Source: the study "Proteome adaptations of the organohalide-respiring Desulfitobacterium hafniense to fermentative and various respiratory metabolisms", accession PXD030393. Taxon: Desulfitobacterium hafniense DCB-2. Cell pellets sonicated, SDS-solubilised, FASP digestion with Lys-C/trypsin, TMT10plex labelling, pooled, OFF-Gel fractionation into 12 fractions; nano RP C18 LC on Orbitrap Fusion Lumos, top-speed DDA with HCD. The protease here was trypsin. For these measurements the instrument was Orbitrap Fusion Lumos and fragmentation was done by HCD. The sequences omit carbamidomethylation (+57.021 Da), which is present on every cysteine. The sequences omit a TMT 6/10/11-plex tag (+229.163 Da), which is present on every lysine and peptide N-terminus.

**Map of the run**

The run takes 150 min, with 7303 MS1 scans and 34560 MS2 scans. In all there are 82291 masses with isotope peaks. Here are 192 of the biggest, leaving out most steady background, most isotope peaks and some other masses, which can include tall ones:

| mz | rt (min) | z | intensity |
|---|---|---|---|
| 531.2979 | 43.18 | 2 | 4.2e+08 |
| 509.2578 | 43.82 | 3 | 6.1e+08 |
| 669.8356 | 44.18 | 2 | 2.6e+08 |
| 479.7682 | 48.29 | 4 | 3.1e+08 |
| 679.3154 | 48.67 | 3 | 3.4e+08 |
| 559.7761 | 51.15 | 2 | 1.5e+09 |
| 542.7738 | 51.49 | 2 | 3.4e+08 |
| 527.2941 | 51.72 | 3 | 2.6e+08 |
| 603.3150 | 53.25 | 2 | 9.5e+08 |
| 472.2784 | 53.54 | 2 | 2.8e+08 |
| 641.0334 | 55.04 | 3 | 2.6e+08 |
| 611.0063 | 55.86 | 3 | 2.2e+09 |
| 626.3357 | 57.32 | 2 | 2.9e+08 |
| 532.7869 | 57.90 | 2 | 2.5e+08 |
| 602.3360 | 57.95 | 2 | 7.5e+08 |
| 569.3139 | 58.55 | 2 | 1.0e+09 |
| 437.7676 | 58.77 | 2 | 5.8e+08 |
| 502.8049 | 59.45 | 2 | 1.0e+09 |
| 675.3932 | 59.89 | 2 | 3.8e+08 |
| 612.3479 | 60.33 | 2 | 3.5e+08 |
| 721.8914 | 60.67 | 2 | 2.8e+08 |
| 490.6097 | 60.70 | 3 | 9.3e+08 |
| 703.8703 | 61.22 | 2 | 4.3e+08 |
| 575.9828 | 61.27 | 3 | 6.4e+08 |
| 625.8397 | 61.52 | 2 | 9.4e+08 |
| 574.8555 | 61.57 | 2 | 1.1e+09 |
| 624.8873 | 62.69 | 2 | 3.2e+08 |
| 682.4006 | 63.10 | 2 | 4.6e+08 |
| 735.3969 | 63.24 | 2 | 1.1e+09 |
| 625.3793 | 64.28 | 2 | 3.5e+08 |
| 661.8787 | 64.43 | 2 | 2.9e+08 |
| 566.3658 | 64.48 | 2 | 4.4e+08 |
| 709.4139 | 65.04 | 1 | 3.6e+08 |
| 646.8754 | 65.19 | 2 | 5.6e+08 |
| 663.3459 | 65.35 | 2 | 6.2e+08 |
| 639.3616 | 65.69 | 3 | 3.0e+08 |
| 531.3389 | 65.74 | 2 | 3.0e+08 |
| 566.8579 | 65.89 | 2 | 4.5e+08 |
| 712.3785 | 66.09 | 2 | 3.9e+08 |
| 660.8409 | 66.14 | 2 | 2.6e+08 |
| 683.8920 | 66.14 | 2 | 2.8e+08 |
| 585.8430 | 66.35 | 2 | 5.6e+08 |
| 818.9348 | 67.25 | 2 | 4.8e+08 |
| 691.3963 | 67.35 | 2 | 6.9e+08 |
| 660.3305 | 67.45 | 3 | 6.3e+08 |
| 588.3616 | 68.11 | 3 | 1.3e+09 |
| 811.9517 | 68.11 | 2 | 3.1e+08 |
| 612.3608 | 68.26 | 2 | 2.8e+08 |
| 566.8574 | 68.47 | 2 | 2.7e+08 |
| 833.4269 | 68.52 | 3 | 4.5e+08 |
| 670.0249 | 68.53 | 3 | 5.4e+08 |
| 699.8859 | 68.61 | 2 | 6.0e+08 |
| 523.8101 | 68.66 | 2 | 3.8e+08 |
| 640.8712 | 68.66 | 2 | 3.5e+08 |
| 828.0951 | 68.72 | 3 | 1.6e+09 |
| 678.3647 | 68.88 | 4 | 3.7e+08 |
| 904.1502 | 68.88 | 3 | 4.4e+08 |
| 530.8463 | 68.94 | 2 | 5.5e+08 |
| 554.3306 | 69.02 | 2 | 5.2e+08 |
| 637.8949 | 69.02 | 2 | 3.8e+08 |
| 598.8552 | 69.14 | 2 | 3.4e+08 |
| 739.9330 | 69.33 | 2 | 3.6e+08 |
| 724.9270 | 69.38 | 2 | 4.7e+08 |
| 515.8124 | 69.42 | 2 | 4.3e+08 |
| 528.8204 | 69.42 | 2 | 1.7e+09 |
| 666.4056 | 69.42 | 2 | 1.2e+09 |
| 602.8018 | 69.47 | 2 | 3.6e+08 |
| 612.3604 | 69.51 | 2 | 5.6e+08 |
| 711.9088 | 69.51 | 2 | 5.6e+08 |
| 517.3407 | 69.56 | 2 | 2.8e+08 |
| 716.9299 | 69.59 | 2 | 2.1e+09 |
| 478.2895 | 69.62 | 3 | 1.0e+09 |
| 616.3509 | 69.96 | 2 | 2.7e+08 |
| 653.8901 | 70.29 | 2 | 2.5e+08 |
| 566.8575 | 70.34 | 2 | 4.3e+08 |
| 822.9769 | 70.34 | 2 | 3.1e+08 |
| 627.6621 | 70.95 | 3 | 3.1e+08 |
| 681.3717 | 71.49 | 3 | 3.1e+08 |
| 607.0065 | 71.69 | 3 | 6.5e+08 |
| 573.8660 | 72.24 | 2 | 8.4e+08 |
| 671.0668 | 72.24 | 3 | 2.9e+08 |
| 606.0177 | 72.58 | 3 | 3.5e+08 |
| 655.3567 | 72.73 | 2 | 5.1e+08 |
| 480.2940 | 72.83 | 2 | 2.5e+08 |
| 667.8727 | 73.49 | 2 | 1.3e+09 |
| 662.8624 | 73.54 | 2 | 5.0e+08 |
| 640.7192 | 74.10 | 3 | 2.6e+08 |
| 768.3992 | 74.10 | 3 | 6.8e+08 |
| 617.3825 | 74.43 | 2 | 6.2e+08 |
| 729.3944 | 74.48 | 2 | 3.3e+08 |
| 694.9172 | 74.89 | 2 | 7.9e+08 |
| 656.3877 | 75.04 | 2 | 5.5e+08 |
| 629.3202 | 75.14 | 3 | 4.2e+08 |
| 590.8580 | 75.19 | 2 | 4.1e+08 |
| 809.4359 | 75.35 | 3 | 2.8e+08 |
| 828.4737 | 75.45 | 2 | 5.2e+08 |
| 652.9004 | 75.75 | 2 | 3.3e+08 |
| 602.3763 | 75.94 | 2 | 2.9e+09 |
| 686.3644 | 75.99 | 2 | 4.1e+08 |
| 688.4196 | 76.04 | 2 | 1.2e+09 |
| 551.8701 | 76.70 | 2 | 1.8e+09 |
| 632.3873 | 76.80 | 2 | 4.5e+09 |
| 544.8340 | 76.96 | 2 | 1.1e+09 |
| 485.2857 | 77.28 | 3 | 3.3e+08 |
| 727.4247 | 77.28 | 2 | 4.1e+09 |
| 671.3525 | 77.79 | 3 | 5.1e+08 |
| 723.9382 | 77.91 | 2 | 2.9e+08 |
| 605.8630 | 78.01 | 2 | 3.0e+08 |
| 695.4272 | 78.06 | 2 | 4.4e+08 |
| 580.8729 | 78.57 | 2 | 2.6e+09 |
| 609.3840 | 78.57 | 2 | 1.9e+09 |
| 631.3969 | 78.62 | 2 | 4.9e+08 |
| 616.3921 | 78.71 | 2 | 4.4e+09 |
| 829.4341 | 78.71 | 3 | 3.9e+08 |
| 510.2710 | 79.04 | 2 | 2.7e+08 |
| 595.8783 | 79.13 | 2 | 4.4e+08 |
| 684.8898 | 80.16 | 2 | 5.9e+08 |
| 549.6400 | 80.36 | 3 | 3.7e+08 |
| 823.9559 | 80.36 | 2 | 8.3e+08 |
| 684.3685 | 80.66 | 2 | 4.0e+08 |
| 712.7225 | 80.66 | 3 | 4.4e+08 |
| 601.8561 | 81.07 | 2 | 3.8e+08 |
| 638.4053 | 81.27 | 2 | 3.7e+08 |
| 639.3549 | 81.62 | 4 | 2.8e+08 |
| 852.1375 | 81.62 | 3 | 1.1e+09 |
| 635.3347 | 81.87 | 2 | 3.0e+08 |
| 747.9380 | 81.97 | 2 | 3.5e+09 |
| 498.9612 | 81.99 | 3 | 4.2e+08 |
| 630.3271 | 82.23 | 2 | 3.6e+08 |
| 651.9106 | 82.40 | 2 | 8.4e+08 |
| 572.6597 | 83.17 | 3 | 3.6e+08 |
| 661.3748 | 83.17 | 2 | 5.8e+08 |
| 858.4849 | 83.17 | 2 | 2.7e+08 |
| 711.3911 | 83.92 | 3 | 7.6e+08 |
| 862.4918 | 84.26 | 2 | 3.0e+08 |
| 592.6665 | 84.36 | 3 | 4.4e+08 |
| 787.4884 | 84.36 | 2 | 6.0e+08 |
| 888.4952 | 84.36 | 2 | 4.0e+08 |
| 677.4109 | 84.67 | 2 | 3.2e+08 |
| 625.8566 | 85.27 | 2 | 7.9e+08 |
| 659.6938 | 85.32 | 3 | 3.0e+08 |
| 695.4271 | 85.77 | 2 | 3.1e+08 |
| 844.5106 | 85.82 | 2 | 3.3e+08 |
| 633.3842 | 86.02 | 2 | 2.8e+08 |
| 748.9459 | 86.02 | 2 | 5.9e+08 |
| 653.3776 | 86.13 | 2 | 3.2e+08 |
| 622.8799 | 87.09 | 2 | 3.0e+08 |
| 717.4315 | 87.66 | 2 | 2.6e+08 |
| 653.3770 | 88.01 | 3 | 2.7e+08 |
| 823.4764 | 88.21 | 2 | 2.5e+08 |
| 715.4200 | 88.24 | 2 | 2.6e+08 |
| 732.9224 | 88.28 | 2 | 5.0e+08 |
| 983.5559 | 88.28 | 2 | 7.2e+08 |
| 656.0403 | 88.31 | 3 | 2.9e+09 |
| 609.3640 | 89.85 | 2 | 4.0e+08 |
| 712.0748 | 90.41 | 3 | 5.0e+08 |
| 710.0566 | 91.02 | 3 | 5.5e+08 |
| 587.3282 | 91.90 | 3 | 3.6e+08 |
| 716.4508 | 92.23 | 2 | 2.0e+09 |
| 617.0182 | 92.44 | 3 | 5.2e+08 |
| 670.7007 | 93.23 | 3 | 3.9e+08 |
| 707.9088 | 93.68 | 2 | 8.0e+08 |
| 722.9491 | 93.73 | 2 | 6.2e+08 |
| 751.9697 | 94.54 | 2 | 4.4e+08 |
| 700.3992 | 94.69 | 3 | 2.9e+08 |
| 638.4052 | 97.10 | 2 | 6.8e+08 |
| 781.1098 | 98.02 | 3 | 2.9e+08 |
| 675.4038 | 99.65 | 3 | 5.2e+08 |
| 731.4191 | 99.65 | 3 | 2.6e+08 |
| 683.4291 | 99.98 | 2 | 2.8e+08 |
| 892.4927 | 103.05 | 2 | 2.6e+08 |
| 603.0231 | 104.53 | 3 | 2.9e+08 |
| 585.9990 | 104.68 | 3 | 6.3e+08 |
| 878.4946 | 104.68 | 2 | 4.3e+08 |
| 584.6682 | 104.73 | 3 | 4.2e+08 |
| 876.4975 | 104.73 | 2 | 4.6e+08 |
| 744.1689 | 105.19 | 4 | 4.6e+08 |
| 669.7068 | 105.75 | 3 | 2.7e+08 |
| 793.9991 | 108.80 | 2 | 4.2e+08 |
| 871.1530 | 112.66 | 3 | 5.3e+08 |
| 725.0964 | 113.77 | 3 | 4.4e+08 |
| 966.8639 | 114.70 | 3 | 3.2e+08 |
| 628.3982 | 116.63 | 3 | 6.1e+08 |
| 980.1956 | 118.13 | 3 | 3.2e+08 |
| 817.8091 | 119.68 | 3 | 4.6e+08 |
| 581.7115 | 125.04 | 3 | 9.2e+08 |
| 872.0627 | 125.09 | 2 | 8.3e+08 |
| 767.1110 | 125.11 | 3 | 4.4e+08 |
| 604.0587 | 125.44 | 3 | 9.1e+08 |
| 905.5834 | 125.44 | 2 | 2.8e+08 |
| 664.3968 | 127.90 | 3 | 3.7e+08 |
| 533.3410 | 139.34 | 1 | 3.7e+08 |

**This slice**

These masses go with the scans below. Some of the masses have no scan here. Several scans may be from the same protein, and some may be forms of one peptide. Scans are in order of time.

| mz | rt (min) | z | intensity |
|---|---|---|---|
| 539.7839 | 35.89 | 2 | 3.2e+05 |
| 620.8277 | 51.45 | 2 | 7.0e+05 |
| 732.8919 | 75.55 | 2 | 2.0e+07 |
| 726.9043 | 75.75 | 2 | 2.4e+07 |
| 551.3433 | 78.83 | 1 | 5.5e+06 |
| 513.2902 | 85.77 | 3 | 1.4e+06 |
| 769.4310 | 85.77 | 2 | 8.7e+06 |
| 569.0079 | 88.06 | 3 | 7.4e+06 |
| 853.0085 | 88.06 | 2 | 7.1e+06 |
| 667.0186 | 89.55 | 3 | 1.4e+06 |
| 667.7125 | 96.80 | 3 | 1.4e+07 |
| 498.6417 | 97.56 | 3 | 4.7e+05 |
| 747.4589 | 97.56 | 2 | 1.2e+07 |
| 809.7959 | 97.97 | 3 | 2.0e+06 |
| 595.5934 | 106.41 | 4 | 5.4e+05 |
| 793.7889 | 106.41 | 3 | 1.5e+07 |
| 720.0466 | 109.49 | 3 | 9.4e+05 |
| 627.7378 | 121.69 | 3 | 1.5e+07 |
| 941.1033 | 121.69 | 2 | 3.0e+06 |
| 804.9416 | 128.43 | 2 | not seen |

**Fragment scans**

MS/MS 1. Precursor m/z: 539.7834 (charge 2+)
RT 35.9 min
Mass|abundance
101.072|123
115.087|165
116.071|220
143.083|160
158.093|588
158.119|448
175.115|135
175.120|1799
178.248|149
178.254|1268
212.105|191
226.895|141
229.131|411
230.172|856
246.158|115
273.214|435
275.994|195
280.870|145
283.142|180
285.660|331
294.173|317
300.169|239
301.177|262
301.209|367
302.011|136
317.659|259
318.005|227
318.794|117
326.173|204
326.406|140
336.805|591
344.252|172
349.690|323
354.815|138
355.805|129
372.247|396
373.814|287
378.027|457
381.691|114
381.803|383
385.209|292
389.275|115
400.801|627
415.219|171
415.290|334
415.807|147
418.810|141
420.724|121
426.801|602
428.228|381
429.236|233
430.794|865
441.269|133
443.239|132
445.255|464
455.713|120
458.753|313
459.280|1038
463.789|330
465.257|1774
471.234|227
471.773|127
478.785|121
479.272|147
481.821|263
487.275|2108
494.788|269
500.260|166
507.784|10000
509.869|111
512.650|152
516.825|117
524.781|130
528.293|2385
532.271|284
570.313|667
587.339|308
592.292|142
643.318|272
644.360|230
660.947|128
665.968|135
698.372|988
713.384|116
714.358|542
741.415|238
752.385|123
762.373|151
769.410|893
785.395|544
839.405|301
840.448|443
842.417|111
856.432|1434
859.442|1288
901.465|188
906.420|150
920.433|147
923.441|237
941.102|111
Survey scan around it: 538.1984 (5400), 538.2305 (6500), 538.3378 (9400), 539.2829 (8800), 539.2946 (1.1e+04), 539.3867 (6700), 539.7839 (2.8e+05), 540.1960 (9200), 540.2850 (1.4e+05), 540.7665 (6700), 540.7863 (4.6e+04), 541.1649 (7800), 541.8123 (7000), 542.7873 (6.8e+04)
Peptide: AADM[Oxidation]QAAR 99%
Source protein: DUF1156 domain-containing protein (Dhaf_0638, B8FV57)
Fragment assignments:
y1 +R: 175.120
y2 +A: 246.158
y4 +QA: 445.255
y5 +M[Oxidation]: 592.292
b1 +A: 301.209
b2 +A: 372.247
b3 +D: 487.275
b5 +M[Oxidation]Q: 762.373
y1-17: 158.093
y2-17: 229.131
y3-17: 300.169
y4-17: 428.228
y5-64: 528.293
y6-64: 643.318
y7-64: 714.358
b4-64: 570.313
b5-64: 698.372
b6-64: 769.410
b7-64: 840.448
a1: 273.214
a2: 344.252
a3: 459.280
parent-64^2: 507.784
Imm-Q: 101.072
tag ion: 230.172

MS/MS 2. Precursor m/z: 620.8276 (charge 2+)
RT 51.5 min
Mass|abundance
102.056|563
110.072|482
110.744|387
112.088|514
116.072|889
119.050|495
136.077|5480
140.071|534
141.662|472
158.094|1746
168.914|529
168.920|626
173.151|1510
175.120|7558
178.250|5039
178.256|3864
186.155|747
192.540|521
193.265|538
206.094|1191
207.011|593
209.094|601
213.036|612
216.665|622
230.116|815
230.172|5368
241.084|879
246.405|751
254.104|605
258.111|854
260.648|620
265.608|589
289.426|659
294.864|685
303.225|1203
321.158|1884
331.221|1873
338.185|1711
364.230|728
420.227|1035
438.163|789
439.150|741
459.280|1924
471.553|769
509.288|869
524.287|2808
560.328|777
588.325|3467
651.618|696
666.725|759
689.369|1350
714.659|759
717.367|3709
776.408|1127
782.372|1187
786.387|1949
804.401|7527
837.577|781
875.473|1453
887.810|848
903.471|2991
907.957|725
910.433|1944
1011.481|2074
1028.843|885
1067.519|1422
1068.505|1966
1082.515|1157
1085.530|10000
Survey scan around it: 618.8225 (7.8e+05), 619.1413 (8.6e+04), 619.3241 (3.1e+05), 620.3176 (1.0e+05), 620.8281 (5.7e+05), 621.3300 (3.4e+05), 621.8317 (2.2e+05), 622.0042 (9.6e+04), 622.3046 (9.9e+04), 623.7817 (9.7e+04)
Peptide: TQEESVYR 99%
Source protein: Squalene cyclase C-terminal domain-containing protein (Dhaf_4682, B8FXS8)
Fragment assignments:
y1 +R: 175.120
y2 +Y: 338.185
y4 +SV: 524.287
y6 +EE: 782.372
y7 +Q: 910.433
b1 +T: 331.221
b2 +Q: 459.280
b3 +E: 588.325
b4 +E: 717.367
b5 +S: 804.401
b6 +V: 903.471
y1-17: 158.094
y2-17: 321.158
y3-17: 420.227
b5-18: 786.387
a1: 303.225
a3: 560.328
a4: 689.369
a5: 776.408
a6: 875.473
int. QE-28: 230.116
int. QE: 258.111
Imm-E: 102.056
Imm-R-17: 112.088
Imm-Y: 136.077
tag ion: 230.172

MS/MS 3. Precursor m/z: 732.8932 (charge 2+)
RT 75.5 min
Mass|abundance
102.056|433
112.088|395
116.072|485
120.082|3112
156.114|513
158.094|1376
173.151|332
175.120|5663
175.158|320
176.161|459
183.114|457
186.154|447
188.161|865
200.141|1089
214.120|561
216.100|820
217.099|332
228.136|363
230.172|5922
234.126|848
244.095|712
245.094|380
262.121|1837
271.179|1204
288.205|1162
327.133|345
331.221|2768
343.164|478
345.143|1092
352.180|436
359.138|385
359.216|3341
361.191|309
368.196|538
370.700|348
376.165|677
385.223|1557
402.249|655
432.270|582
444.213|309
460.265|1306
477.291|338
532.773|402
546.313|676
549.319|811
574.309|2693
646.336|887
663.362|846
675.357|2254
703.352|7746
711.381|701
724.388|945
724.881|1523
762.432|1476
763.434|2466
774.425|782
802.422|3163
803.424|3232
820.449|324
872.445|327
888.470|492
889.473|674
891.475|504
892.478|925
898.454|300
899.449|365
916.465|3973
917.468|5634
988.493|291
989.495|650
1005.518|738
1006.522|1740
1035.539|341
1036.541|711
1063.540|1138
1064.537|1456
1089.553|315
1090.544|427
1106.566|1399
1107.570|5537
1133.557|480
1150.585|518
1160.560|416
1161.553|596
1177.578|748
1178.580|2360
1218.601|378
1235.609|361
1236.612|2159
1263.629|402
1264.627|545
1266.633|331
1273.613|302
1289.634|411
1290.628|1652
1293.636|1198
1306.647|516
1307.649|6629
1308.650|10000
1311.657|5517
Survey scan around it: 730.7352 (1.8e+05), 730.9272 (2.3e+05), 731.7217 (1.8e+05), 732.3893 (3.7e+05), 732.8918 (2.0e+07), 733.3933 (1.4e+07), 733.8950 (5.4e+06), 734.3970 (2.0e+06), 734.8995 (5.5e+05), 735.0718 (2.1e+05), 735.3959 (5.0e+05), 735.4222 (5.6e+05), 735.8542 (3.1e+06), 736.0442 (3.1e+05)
Peptide: ETNEVNFNIR 99%
Source protein: Methyltransferase FkbM family (Dhaf_4179, B8FTU5)
Fragment assignments:
y1 +R: 175.120
y2 +I: 288.205
y3 +N: 402.249
y4 +F: 549.319
y5 +N: 663.362
y6 +V: 762.432
y7 +E: 891.475
y8 +N: 1005.518
y9 +T: 1106.566
b1 +E: 359.216
b2 +T: 460.265
b3 +N: 574.309
b4 +E: 703.352
b5 +V: 802.422
b6 +N: 916.465
b7 +F: 1063.540
b8 +N: 1177.578
y1-17: 158.094
y2-17: 271.179
y3-17: 385.223
y5-17: 646.336
y8-17: 988.493
b6-18: 898.454
b8-17: 1160.560
a1: 331.221
a2: 432.270
a3: 546.313
a4: 675.357
a5: 774.425
a6: 888.470
a7: 1035.539
int. TNE-18: 327.133
int. NEV: 343.164
int. TNE: 345.143
int. VNF: 361.191
int. NFN: 376.165
int. TNEV: 444.213
Imm-E: 102.056
Imm-R-17: 112.088
Imm-F: 120.082
tag ion: 230.172
b5 iso1: 803.424
b7 iso1: 1064.537
b8-17 iso1: 1161.553

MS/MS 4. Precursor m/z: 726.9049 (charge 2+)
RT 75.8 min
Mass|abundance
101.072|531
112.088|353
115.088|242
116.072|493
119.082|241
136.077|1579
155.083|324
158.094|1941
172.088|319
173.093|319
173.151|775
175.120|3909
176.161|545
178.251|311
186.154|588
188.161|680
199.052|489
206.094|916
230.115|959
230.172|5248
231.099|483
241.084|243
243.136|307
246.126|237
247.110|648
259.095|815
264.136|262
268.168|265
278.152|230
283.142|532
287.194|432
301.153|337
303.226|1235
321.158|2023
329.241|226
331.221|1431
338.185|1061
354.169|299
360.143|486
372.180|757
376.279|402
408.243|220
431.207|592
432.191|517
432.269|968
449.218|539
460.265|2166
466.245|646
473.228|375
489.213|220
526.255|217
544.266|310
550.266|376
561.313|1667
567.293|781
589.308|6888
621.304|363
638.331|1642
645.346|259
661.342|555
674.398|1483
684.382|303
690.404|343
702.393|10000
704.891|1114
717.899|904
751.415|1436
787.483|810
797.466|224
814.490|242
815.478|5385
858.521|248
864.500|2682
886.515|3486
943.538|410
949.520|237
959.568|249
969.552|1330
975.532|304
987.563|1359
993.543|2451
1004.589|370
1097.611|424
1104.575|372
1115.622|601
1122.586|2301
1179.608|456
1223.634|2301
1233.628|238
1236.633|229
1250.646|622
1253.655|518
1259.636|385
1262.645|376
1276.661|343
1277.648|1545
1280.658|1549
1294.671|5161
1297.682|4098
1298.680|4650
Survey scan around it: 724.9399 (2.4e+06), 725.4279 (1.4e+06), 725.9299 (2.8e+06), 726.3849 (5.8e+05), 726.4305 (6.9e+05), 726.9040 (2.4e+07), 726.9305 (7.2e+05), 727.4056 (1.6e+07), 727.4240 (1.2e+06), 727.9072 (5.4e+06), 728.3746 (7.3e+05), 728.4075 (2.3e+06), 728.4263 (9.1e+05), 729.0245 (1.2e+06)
Peptide: TEELIATQYR 99%
Source protein: DUF1156 domain-containing protein (Dhaf_0638, B8FV57)
Fragment assignments:
y1 +R: 175.120
y2 +Y: 338.185
y3 +Q: 466.245
y4 +T: 567.293
y5 +A: 638.331
y6 +I: 751.415
y7 +L: 864.500
y8 +E: 993.543
y9 +E: 1122.586
b1 +T: 331.221
b2 +E: 460.265
b3 +E: 589.308
b4 +L: 702.393
b5 +I: 815.478
b6 +A: 886.515
b7 +T: 987.563
b8 +Q: 1115.622
y1-17: 158.094
y2-17: 321.158
y3-17: 449.218
y4-17: 550.266
y5-17: 621.304
y8-18: 975.532
y9-18: 1104.575
b4-18: 684.382
b5-18: 797.466
b7-18: 969.552
b8-18: 1097.611
a1: 303.226
a2: 432.269
a3: 561.313
a4: 674.398
a5: 787.483
a6: 858.521
a7: 959.568
parent-18^2: 717.899
int. AT-18: 155.083
int. AT: 173.093
int. TQ: 230.115
int. EE-28: 231.099
int. EE-18: 241.084
int. EL: 243.136
int. EE: 259.095
int. ATQ-18: 283.142
int. ATQ: 301.153
int. EEL-18: 354.169
int. EEL: 372.180
Imm-Q: 101.072
Imm-R-17: 112.088
Imm-Y: 136.077
tag ion: 230.172

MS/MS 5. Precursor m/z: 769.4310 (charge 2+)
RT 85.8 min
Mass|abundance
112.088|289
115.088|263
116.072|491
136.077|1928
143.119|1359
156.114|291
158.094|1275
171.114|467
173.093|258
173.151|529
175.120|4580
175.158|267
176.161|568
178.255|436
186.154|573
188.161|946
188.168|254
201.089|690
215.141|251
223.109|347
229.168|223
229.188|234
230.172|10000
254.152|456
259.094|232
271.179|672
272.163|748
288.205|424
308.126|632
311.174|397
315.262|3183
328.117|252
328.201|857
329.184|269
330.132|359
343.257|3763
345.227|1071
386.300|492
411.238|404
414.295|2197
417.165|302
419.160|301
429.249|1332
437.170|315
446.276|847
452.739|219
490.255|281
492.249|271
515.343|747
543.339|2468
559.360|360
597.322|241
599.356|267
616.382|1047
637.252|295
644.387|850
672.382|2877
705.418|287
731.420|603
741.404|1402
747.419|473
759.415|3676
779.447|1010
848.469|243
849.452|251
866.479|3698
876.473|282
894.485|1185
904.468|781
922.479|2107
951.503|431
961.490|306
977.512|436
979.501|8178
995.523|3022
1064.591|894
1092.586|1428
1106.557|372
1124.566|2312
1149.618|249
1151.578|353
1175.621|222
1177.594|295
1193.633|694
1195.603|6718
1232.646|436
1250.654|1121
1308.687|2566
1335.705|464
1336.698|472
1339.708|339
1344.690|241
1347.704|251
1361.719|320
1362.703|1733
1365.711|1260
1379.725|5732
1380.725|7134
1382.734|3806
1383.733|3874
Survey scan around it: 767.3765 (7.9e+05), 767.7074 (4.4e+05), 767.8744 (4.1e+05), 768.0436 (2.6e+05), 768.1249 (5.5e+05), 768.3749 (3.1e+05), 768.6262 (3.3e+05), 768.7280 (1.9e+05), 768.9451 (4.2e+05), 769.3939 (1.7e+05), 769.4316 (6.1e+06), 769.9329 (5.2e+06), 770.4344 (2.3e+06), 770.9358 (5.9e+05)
Peptide: LAEESYGITGIR 99%
Source protein: Exonuclease RNase T and DNA polymerase III (Dhaf_2950, B8FYQ0)
Fragment assignments:
y1 +R: 175.120
y2 +I: 288.205
y3 +G: 345.227
y4 +T: 446.276
y5 +I: 559.360
y6 +G: 616.382
y7 +Y: 779.447
y8 +S: 866.479
y9 +E: 995.523
y10 +E: 1124.566
y11 +A: 1195.603
b1 +L: 343.257
b2 +A: 414.295
b3 +E: 543.339
b4 +E: 672.382
b5 +S: 759.415
b6 +Y: 922.479
b7 +G: 979.501
b8 +I: 1092.586
b9 +T: 1193.633
b10 +G: 1250.654
y1-17: 158.094
y2-17: 271.179
y3-17: 328.201
y4-17: 429.249
y6-17: 599.356
y8-18: 848.469
y8-17: 849.452
y9-18: 977.512
y10-18: 1106.557
y11-18: 1177.594
b5-18: 741.404
b6-18: 904.468
b7-18: 961.490
b9-18: 1175.621
b10-18: 1232.646
a1: 315.262
a2: 386.300
a3: 515.343
a4: 644.387
a5: 731.420
a6: 894.485
a7: 951.503
a8: 1064.591
int. GI-28: 143.119
int. GI: 171.114
int. AE-28: 173.093
int. AE: 201.089
int. IT: 215.141
int. GIT-18: 254.152
int. EE: 259.094
int. GIT: 272.163
int. SYG: 308.126
int. GITG: 329.184
int. AEE: 330.132
int. AEES: 417.165
int. ESYG: 437.170
Imm-R-17: 112.088
Imm-Y: 136.077
tag ion: 230.172

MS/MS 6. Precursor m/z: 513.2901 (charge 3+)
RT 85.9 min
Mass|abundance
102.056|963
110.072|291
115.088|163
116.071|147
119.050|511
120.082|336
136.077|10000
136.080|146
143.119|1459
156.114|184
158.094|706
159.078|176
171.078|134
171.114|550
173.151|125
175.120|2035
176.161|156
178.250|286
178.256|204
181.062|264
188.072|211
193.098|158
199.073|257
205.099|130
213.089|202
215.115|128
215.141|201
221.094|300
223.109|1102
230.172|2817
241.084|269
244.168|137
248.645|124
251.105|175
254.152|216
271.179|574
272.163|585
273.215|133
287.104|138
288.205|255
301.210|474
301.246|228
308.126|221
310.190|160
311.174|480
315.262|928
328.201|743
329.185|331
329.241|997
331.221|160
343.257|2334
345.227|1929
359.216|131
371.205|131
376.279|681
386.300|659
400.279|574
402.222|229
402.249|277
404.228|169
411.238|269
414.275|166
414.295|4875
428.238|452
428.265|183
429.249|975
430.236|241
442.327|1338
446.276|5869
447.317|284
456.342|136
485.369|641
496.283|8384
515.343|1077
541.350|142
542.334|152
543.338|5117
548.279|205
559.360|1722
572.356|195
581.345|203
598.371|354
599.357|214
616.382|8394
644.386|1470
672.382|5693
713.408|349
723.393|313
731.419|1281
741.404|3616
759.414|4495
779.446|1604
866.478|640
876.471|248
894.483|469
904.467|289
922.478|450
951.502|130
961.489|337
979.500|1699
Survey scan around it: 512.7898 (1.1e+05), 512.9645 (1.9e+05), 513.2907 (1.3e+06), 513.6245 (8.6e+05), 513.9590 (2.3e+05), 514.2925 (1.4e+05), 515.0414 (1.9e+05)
The same neutral mass as scan 5, in a different charge state and at about the same time. Shared peaks include scan 5's y1, y2, y3, y4, y5, y6, y7 and y8.
Peptide: LAEESYGITGIR 99%
Source protein: Exonuclease RNase T and DNA polymerase III (Dhaf_2950, B8FYQ0)
Fragment assignments:
y1 +R: 175.120
y2 +I: 288.205
y3 +G: 345.227
y4 +T: 446.276
y5 +I: 559.360
y6 +G: 616.382
y7 +Y: 779.446
y8 +S: 866.478
b1 +L: 343.257
b2 +A: 414.295
b3 +E: 543.338
b4 +E: 672.382
b5 +S: 759.414
b6 +Y: 922.478
b7 +G: 979.500
y1-17: 158.094
y2-17: 271.179
y3-17: 328.201
y4-18: 428.265
y4-17: 429.249
y5-18: 541.350
y5-17: 542.334
y6-18: 598.371
y6-17: 599.357
b5-18: 741.404
b6-18: 904.467
b7-18: 961.489
a1: 315.262
a2: 386.300
a3: 515.343
a4: 644.386
a5: 731.419
a6: 894.483
a7: 951.502
int. GI-28: 143.119
int. TG: 159.078
int. GI: 171.114
int. YG-28: 193.098
int. IT: 215.141
int. YG: 221.094
int. SY-28: 223.109
int. SY: 251.105
int. GIT-18: 254.152
int. GIT: 272.163
int. SYG: 308.126
int. GITG: 329.185
Imm-E: 102.056
Imm-Y: 136.077
tag ion: 230.172

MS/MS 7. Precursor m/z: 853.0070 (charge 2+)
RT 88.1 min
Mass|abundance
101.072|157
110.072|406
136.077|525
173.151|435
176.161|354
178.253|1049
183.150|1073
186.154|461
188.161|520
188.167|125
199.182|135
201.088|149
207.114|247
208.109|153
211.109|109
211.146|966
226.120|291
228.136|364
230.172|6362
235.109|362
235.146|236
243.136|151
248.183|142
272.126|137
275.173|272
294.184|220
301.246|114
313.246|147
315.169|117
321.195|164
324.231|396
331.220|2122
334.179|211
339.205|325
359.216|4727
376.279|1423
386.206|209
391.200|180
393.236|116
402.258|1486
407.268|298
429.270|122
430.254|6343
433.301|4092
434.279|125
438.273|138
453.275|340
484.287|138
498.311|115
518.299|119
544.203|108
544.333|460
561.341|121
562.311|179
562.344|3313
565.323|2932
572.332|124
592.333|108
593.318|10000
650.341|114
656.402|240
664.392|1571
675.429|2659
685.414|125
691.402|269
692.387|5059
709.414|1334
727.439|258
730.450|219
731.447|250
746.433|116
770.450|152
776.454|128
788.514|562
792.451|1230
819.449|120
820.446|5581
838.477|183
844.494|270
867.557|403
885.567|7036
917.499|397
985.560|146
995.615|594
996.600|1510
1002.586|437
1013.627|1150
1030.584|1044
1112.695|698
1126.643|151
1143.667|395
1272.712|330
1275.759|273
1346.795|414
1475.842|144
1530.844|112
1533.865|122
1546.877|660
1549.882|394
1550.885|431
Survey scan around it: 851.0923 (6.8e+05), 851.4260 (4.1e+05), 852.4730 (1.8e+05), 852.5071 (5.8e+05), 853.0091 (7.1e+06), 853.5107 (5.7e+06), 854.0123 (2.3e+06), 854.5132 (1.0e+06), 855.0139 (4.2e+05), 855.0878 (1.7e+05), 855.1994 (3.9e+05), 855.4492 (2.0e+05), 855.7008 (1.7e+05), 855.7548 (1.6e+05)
Peptide: EAYVQPIIEGK 99%
Source protein: DUF1156 domain-containing protein (Dhaf_0638, B8FV57)
Fragment assignments:
y1 +K: 376.279
y2 +G: 433.301
y3 +E: 562.344
y4 +I: 675.429
y5 +I: 788.514
y6 +P: 885.567
y7 +Q: 1013.627
y8 +V: 1112.695
y9 +Y: 1275.759
y10 +A: 1346.795
b1 +E: 359.216
b2 +A: 430.254
b3 +Y: 593.318
b4 +V: 692.387
b5 +Q: 820.446
b6 +P: 917.499
b7 +I: 1030.584
b8 +I: 1143.667
b9 +E: 1272.712
y3-18: 544.333
y6-18: 867.557
y6-18^2: 434.279
y7-18: 995.615
y7-17: 996.600
y7-18^2: 498.311
b8-17: 1126.643
a1: 331.220
a2: 402.258
a3: 565.323
a4: 664.392
a5: 792.451
a7: 1002.586
parent-17^2: 844.494
int. PI-28: 183.150
int. AY-28: 207.114
int. PI: 211.146
int. QP: 226.120
int. VQ: 228.136
int. AY: 235.109
int. IE: 243.136
int. PII: 324.231
int. AYV: 334.179
int. QPI: 339.205
int. YVQ: 391.200
int. VQPI: 438.273
int. PIIE: 453.275
Imm-Q: 101.072
Imm-Y: 136.077
tag ion: 230.172

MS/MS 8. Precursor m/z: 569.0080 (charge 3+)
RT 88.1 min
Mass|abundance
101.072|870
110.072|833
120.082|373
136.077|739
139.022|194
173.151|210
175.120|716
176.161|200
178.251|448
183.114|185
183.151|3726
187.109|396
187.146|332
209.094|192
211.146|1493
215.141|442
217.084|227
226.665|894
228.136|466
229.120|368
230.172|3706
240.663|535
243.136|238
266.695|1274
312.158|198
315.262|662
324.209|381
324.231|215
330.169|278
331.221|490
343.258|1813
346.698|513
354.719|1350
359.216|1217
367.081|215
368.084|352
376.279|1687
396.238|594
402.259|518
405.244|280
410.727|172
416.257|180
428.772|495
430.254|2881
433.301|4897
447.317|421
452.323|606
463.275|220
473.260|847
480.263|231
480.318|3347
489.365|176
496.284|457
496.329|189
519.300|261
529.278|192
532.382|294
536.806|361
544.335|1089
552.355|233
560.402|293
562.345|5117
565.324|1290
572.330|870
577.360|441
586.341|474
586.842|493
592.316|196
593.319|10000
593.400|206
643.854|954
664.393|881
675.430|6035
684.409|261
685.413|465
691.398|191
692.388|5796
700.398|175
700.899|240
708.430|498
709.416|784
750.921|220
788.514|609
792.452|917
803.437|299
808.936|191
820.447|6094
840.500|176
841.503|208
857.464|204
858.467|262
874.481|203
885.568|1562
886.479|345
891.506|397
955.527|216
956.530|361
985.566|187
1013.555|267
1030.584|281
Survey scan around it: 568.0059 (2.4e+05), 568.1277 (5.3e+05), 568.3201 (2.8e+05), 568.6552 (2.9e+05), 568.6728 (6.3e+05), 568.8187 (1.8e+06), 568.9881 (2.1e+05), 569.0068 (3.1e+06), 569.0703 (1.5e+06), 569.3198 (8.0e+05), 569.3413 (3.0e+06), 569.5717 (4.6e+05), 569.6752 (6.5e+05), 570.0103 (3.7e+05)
Same neutral mass as scan 7, at another charge and at about the same time. The peaks in common include scan 7's b5, b7, y1, y2, y3, y4, y5 and y6.
Peptide: EAYVQPIIEGK 99%
Source protein: DUF1156 domain-containing protein (Dhaf_0638, B8FV57)
Fragment assignments:
y1 +K: 376.279
y2 +G: 433.301
y3 +E: 562.345
y4 +I: 675.430
y5 +I: 788.514
y6 +P: 885.568
b1 +E: 359.216
b2 +A: 430.254
b3 +Y: 593.319
b4 +V: 692.388
b5 +Q: 820.447
b7 +PI: 1030.584
y3-18: 544.335
b7-17: 1013.555
a1: 331.221
a2: 402.259
a3: 565.324
a4: 664.393
a5: 792.452
int. PI-28: 183.151
int. PI: 211.146
int. IE-28: 215.141
int. VQ: 228.136
int. IE: 243.136
int. PII: 324.231
Imm-Q: 101.072
Imm-Y: 136.077
tag ion: 230.172

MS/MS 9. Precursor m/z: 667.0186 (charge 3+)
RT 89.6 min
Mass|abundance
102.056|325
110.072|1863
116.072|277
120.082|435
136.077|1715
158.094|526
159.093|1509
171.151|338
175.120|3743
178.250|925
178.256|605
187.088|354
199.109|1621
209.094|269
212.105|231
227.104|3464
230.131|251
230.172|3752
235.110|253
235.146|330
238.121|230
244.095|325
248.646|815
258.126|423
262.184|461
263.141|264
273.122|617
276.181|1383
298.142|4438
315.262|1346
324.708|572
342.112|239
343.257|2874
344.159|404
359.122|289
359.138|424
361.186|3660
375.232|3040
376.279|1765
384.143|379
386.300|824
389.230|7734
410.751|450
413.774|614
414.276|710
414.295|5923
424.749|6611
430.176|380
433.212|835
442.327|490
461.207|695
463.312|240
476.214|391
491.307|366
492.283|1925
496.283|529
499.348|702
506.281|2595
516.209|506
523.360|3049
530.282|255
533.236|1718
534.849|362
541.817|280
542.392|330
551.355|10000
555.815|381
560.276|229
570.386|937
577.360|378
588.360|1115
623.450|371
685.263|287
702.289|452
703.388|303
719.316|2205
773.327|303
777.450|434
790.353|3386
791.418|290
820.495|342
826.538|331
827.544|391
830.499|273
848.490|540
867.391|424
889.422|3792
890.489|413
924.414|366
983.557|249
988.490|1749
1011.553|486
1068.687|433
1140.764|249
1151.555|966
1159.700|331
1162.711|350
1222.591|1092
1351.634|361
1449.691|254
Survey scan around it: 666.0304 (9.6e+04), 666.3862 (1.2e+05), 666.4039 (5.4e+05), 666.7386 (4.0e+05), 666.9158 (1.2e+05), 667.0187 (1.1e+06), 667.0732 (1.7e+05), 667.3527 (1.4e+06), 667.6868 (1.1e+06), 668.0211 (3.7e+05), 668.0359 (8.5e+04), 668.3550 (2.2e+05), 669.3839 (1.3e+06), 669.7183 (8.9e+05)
Peptide: LAHPEAYVVAWGDADR 99%
Source protein: Exonuclease RNase T and DNA polymerase III (Dhaf_2950, B8FYQ0)
Fragment assignments:
y1 +R: 175.120
y3 +AD: 361.186
y4 +D: 476.214
y5 +G: 533.236
y6 +W: 719.316
y7 +A: 790.353
y8 +V: 889.422
y9 +V: 988.490
y10 +Y: 1151.555
y11 +A: 1222.591
y12 +E: 1351.634
b1 +L: 343.257
b2 +A: 414.295
b3 +H: 551.355
b3^2: 276.181
b4^2 +P: 324.708
b5 +E: 777.450
b5^2: 389.230
b6 +A: 848.490
b6^2: 424.749
b7 +Y: 1011.553
b7^2: 506.281
b8^2 +V: 555.815
y1-17: 158.094
y2-17: 273.122
y3-17: 344.159
y5-17: 516.209
y6-17: 702.289
y7-17: 773.327
a1: 315.262
a2: 386.300
a3: 523.360
a6: 820.495
a7: 983.557
int. PE-28: 199.109
int. PE-18: 209.094
int. PE: 227.104
int. AW-28: 230.131
int. AY: 235.110
int. YV-28: 235.146
int. GDA: 244.095
int. AW: 258.126
int. YV: 263.141
int. PEA: 298.142
int. GDAD: 359.122
int. WGD: 359.138
int. AWGD: 430.176
int. PEAY: 461.207
int. PEAYV: 560.276
Imm-E: 102.056
Imm-H: 110.072
Imm-Y: 136.077
Imm-W: 159.093
tag ion: 230.172

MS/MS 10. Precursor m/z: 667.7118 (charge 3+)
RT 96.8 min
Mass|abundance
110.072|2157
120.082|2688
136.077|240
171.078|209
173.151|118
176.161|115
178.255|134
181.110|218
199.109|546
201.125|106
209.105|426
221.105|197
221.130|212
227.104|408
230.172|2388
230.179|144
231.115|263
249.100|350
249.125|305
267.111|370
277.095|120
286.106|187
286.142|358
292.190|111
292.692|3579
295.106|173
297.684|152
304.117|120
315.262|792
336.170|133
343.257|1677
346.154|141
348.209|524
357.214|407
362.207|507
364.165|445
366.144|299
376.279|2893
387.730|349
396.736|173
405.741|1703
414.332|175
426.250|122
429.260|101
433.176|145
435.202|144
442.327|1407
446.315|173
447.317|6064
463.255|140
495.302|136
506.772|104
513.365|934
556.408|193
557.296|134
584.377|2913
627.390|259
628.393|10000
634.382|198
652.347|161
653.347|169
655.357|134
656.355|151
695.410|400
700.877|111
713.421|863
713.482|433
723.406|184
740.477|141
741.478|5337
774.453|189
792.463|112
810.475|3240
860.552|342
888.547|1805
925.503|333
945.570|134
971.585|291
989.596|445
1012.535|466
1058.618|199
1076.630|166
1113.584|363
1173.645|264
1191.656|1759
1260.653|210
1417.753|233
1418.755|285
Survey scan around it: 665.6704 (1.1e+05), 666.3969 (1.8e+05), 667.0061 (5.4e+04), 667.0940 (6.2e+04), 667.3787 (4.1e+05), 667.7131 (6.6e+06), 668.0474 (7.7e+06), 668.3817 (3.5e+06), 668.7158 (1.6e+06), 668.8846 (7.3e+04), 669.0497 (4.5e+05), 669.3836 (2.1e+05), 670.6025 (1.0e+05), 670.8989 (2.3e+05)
Peptide: IVADIFTSDPEHAK 99%
Source protein: DUF1156 domain-containing protein (Dhaf_0638, B8FV57)
Fragment assignments:
y1 +K: 376.279
y2 +A: 447.317
y3 +H: 584.377
y3^2: 292.692
y4 +E: 713.421
y4^2: 357.214
y5 +P: 810.475
y5^2: 405.741
y6 +D: 925.503
y6^2: 463.255
y7 +S: 1012.535
y7^2: 506.772
y8 +T: 1113.584
y8^2: 557.296
y9 +F: 1260.653
b1 +I: 343.257
b2 +V: 442.327
b3 +A: 513.365
b4 +D: 628.393
b5 +I: 741.478
b6 +F: 888.547
b7 +T: 989.596
b8 +S: 1076.630
b9 +D: 1191.656
b11 +PE: 1417.753
y4-18: 695.410
y4-18^2: 348.209
y5-18: 792.463
y5-18^2: 396.736
b7-18: 971.585
b8-18: 1058.618
b9-18: 1173.645
a1: 315.262
a2: 414.332
a5: 713.482
a6: 860.552
int. HA-28: 181.110
int. PE-28: 199.109
int. HA: 209.105
int. FT-28: 221.130
int. PE: 227.104
int. FT-18: 231.115
int. EH-18: 249.100
int. FT: 249.125
int. EH: 267.111
int. TSD-18: 286.106
int. VAD: 286.142
int. TSD: 304.117
int. PEH-18: 346.154
int. PEH: 364.165
int. PEHA: 435.202
Imm-H: 110.072
Imm-F: 120.082
tag ion: 230.172
b11 iso1: 1418.755

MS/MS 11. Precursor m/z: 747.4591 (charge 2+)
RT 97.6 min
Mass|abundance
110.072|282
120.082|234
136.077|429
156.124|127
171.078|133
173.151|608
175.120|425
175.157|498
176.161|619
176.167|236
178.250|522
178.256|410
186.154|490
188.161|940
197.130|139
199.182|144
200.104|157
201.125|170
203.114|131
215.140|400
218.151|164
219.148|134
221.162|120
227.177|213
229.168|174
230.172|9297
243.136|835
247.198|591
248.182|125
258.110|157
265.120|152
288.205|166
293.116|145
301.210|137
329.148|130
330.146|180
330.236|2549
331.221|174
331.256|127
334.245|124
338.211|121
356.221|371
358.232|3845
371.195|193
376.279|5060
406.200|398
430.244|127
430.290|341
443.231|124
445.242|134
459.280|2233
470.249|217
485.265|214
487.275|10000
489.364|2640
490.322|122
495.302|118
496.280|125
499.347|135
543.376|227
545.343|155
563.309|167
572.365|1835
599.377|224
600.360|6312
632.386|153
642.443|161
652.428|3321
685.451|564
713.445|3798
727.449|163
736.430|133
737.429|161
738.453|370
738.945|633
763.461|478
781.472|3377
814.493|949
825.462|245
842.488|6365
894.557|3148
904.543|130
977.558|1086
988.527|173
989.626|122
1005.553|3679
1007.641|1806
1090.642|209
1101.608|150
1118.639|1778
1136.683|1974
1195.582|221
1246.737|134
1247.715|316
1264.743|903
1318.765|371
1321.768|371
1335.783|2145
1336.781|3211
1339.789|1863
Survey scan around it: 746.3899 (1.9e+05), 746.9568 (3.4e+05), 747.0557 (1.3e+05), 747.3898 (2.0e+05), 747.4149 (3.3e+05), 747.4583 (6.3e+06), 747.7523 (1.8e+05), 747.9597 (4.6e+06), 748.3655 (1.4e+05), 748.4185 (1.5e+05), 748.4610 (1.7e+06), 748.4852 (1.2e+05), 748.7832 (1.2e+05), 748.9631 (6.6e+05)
Peptide: QEIIEYLK 99%
Source protein: Methyltransferase FkbM family (Dhaf_4179, B8FTU5)
Fragment assignments:
y1 +K: 376.279
y2 +L: 489.364
y3 +Y: 652.428
y4 +E: 781.472
y5 +I: 894.557
y6 +I: 1007.641
y7 +E: 1136.683
b1 +Q: 358.232
b2 +E: 487.275
b3 +I: 600.360
b4 +I: 713.445
b5 +E: 842.488
b6 +Y: 1005.553
b7 +L: 1118.639
y4-18: 763.461
y6-18: 989.626
b2-17: 470.249
b5-17: 825.462
b6-17: 988.527
b7-17: 1101.608
a1: 330.236
a2: 459.280
a3: 572.365
a4: 685.451
a5: 814.493
a6: 977.558
a7: 1090.642
parent-18^2: 738.453
parent-17^2: 738.945
int. II-28: 199.182
int. EI-28: 215.140
int. II: 227.177
int. EI: 243.136
int. EY-28: 265.120
int. EY: 293.116
int. EII-18: 338.211
int. EII: 356.221
int. IEY: 406.200
int. EIIE: 485.265
Imm-Y: 136.077
tag ion: 230.172

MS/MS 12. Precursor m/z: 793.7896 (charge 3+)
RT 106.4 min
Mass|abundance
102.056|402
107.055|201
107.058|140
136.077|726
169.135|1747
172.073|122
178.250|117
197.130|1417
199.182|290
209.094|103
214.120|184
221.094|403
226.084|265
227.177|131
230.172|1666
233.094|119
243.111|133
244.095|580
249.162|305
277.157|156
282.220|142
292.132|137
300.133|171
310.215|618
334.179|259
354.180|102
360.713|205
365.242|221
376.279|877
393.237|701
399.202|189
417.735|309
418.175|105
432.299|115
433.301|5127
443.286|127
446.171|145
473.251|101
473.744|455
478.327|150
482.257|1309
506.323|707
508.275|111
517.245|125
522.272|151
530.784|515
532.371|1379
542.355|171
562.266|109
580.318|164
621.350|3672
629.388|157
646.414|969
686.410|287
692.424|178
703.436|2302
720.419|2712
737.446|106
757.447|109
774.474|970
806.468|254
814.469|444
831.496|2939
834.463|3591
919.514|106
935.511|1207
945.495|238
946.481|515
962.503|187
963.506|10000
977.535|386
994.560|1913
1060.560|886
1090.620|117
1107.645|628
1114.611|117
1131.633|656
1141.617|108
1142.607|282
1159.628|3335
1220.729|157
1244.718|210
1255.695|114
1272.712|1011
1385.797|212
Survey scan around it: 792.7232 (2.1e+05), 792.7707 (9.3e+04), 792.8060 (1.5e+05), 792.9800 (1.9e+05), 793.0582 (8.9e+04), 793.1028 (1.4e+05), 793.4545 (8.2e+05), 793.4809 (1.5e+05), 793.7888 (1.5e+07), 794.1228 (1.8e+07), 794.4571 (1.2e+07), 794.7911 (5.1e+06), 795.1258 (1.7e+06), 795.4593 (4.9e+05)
Peptide: YIDVNEPVIIYGAGNVGK 99%
Source protein: Methyltransferase FkbM family (Dhaf_4179, B8FTU5)
Fragment assignments:
y1 +K: 376.279
y2 +G: 433.301
y3 +V: 532.371
y4 +N: 646.414
y5 +G: 703.436
y6 +A: 774.474
y7 +G: 831.496
y8 +Y: 994.560
y9 +I: 1107.645
y10 +I: 1220.729
b1 +Y: 393.237
b2 +I: 506.323
b3 +D: 621.350
b4 +V: 720.419
b5 +N: 834.463
b6 +E: 963.506
b7 +P: 1060.560
b8 +V: 1159.628
b9 +I: 1272.712
b10 +I: 1385.797
y4-17: 629.388
y5-17: 686.410
y6-17: 757.447
y7-17: 814.469
y8-17: 977.535
y9-17: 1090.620
b6-18: 945.495
b6-17: 946.481
b8-18: 1141.617
b8-17: 1142.607
b9-17: 1255.695
a1: 365.242
a2: 478.327
a4: 692.424
a5: 806.468
a6: 935.511
a8: 1131.633
a9: 1244.718
int. PV-28: 169.135
int. GN: 172.073
int. PV: 197.130
int. II-28: 199.182
int. VN: 214.120
int. YG: 221.094
int. NE-18: 226.084
int. II: 227.177
int. AGN: 243.111
int. NE: 244.095
int. IY-28: 249.162
int. IY: 277.157
int. YGA: 292.132
int. GAGN: 300.133
int. PVI: 310.215
int. IYG: 334.179
Imm-E: 102.056
Imm-Y: 136.077
tag ion: 230.172

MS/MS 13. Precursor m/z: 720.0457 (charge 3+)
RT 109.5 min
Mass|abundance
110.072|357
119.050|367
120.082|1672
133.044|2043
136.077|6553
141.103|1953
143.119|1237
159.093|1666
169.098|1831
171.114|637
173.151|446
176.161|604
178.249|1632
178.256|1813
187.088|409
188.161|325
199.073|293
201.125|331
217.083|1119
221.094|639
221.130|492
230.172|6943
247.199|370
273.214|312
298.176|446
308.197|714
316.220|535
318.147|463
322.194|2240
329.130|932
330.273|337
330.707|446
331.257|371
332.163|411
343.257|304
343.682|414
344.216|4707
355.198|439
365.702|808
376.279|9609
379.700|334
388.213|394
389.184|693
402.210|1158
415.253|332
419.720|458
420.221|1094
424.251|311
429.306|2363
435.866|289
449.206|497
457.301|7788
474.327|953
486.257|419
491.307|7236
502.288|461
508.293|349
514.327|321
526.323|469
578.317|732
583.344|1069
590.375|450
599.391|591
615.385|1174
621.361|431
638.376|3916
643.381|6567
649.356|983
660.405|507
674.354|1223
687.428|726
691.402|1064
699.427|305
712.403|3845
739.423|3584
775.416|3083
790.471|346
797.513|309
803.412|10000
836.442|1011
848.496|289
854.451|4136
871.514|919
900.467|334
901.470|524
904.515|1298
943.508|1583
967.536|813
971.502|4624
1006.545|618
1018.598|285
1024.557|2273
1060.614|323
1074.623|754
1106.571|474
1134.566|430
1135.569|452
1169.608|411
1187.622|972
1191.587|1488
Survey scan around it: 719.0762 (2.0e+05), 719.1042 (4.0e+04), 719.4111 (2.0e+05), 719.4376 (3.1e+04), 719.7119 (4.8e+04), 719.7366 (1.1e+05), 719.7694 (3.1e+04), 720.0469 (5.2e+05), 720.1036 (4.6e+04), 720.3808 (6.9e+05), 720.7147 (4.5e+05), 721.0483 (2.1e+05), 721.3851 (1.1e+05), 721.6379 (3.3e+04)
Peptide: NIWCPAYGLDTFDK 99%
Source protein: DUF1156 domain-containing protein (Dhaf_0638, B8FV57)
Fragment assignments:
y1 +K: 376.279
y2 +D: 491.307
y3 +F: 638.376
y4 +T: 739.423
y5 +D: 854.451
y6 +L: 967.536
y7 +G: 1024.557
y8 +Y: 1187.622
b1 +N: 344.216
b2 +I: 457.301
b3 +W: 643.381
b4 +C: 803.412
b5 +P: 900.467
b6 +A: 971.502
b7 +Y: 1134.566
b8 +G: 1191.587
y5-18: 836.442
y7-18: 1006.545
y8-18: 1169.608
a1: 316.220
a2: 429.306
a3: 615.385
a4: 775.416
a6: 943.508
a7: 1106.571
int. PA-28: 141.103
int. GL-28: 143.119
int. PA: 169.098
int. GL: 171.114
int. DT-18: 199.073
int. DT: 217.083
int. YG: 221.094
int. CPA: 329.130
int. PAY: 332.163
int. PAYG: 389.184
int. YGLD: 449.206
Imm-F: 120.082
Imm-C(cam): 133.044
Imm-Y: 136.077
Imm-W: 159.093
tag ion: 230.172
b7 iso1: 1135.569
Likely co-fragmented peptide: NAYIVGGLGVIPSPVDK, 3+, precursor 719.77. Ions: b2 415.253, b3 578.317, y3 590.375, y4 687.428, b4 691.402, b5 790.471, y6 871.514, b7 904.515, b9 1074.623

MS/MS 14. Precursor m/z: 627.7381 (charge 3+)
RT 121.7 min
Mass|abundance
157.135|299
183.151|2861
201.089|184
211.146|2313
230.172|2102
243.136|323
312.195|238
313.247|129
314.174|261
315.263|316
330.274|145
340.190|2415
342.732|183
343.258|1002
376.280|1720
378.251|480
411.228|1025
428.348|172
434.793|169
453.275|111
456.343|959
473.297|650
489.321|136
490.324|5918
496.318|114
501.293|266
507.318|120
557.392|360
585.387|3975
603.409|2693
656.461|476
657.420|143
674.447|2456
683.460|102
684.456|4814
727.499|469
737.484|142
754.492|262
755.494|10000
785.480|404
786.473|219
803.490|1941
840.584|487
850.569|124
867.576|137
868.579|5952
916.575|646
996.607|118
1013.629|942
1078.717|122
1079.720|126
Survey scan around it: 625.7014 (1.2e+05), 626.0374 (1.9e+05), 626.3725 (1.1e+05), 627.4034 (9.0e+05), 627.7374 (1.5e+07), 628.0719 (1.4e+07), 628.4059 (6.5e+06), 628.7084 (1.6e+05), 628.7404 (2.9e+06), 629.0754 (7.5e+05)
Peptide: LIEVALPLEAINK 99%
Source protein: DUF1156 domain-containing protein (Dhaf_0638, B8FV57)
Fragment assignments:
y1 +K: 376.280
y2 +N: 490.324
y3 +I: 603.409
y4 +A: 674.447
y5 +E: 803.490
y6 +L: 916.575
y7 +P: 1013.629
y7^2: 507.318
b1 +L: 343.258
b2 +I: 456.343
b3 +E: 585.387
b4 +V: 684.456
b5 +A: 755.494
b6 +L: 868.579
b8 +PL: 1078.717
y2-17: 473.297
y4-17: 657.420
y5-18: 785.480
y7-17: 996.607
b5-18: 737.484
b6-18: 850.569
a1: 315.263
a2: 428.348
a3: 557.392
a4: 656.461
a5: 727.499
a6: 840.584
int. LP-28: 183.151
int. EA: 201.089
int. LP: 211.146
int. IE: 243.136
int. LEA: 314.174
int. PLE: 340.190
int. PLEA: 411.228
int. LPLE: 453.275
tag ion: 230.172
b8 iso1: 1079.720

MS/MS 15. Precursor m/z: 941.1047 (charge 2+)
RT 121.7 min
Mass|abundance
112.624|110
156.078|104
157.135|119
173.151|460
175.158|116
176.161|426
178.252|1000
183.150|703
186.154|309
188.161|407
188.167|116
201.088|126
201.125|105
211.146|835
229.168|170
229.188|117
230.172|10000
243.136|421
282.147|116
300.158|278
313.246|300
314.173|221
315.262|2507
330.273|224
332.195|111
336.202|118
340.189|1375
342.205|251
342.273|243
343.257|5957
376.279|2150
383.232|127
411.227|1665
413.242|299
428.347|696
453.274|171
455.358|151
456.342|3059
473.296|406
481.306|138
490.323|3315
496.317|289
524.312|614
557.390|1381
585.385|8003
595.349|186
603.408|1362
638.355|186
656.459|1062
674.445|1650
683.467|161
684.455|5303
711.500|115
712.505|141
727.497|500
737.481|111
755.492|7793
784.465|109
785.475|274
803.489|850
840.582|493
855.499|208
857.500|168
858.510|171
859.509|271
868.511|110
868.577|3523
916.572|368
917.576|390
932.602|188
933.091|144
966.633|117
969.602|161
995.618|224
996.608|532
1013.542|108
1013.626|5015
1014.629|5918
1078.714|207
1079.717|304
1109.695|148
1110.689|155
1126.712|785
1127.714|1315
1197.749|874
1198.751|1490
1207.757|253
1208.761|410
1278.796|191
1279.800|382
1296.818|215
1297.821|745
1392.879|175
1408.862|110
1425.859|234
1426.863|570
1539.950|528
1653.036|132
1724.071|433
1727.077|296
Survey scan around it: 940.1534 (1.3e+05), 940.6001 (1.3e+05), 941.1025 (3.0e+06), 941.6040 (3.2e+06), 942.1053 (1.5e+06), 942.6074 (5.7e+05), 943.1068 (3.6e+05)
Same neutral mass as scan 14, at another charge and at about the same time. The peaks in common include that scan's b8, y1, y2, y3, y4, y5, y6 and y7.
Peptide: LIEVALPLEAINK 99%
Source protein: DUF1156 domain-containing protein (Dhaf_0638, B8FV57)
Fragment assignments:
y1 +K: 376.279
y2 +N: 490.323
y3 +I: 603.408
y4 +A: 674.445
y5 +E: 803.489
y6 +L: 916.572
y7 +P: 1013.626
y8 +L: 1126.712
y9 +A: 1197.749
y10 +V: 1296.818
y11 +E: 1425.859
b1 +L: 343.257
b2 +I: 456.342
b3 +E: 585.385
b4 +V: 684.455
b5 +A: 755.492
b6 +L: 868.577
b8 +PL: 1078.714
b9 +E: 1207.757
b10 +A: 1278.796
y2-17: 473.296
y5-18: 785.475
y7-18: 995.618
y7-17: 996.608
y8-17: 1109.695
y10-17: 1279.800
b5-18: 737.481
a1: 315.262
a2: 428.347
a3: 557.390
a4: 656.459
a5: 727.497
a6: 840.582
int. LP-28: 183.150
int. EA: 201.088
int. LP: 211.146
int. IE: 243.136
int. EVA-18: 282.147
int. EVA: 300.158
int. LEA: 314.173
int. PLE: 340.189
int. IEV: 342.205
int. PLEA: 411.227
int. IEVA: 413.242
int. LPLE: 453.274
int. PLEAI: 524.312
int. PLEAIN: 638.355
tag ion: 230.172
y6 iso1: 917.576
y7 iso1: 1014.629
y8-17 iso1: 1110.689

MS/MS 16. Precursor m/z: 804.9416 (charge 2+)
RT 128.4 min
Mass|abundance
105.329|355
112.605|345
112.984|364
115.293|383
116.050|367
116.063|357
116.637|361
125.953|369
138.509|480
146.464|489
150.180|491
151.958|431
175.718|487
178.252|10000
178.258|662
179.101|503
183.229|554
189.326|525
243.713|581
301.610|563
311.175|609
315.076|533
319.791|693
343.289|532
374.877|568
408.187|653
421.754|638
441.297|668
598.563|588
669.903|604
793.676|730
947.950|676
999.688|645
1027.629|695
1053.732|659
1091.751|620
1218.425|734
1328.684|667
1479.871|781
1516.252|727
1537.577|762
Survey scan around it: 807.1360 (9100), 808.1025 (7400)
Peptide: unknown

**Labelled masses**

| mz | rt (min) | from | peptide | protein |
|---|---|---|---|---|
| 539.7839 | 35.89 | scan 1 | AADM[Oxidation]QAAR | DUF1156 domain-containing protein (B8FV57) |
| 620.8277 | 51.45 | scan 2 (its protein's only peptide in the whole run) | TQEESVYR | Squalene cyclase C-terminal domain-containing protein (B8FXS8) (rests on one peptide) |
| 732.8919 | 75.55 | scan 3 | ETNEVNFNIR | Methyltransferase FkbM family (B8FTU5) |
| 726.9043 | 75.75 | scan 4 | TEELIATQYR | DUF1156 domain-containing protein (B8FV57) |
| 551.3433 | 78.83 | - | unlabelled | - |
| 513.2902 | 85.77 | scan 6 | LAEESYGITGIR | Exonuclease RNase T and DNA polymerase III (B8FYQ0) |
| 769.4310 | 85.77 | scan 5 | LAEESYGITGIR | Exonuclease RNase T and DNA polymerase III (B8FYQ0) |
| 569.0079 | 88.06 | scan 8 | EAYVQPIIEGK | DUF1156 domain-containing protein (B8FV57) |
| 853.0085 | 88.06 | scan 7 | EAYVQPIIEGK | DUF1156 domain-containing protein (B8FV57) |
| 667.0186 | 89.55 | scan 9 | LAHPEAYVVAWGDADR | Exonuclease RNase T and DNA polymerase III (B8FYQ0) |
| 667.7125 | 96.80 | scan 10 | IVADIFTSDPEHAK | DUF1156 domain-containing protein (B8FV57) |
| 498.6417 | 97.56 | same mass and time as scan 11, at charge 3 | QEIIEYLK | Methyltransferase FkbM family (B8FTU5) |
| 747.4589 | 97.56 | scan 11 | QEIIEYLK | Methyltransferase FkbM family (B8FTU5) |
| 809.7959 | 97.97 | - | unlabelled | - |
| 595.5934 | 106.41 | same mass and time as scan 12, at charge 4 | YIDVNEPVIIYGAGNVGK | Methyltransferase FkbM family (B8FTU5) |
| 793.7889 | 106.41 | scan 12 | YIDVNEPVIIYGAGNVGK | Methyltransferase FkbM family (B8FTU5) |
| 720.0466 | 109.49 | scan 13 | NIWCPAYGLDTFDK | DUF1156 domain-containing protein (B8FV57) |
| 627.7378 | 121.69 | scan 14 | LIEVALPLEAINK | DUF1156 domain-containing protein (B8FV57) |
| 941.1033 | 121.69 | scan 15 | LIEVALPLEAINK | DUF1156 domain-containing protein (B8FV57) |
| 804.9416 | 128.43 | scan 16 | unlabelled | - |

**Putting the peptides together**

- Scans 1, 4, 7, 8, 10, 13, 14 and 15: 6 peptides of DUF1156 domain-containing protein (Dhaf_0638, B8FV57). These scans cover residues 7-19, 258-268, 362-375, 549-558, 839-852 and 888-895 of its 906 residues.
- Scans 3, 11 and 12: 3 peptides of Methyltransferase FkbM family (Dhaf_4179, B8FTU5). These scans cover residues 27-44, 109-116 and 271-280 of its 397 residues.
- Scans 5, 6 and 9: 2 peptides of Exonuclease RNase T and DNA polymerase III (Dhaf_2950, B8FYQ0). These scans cover residues 58-69 and 89-104 of its 209 residues.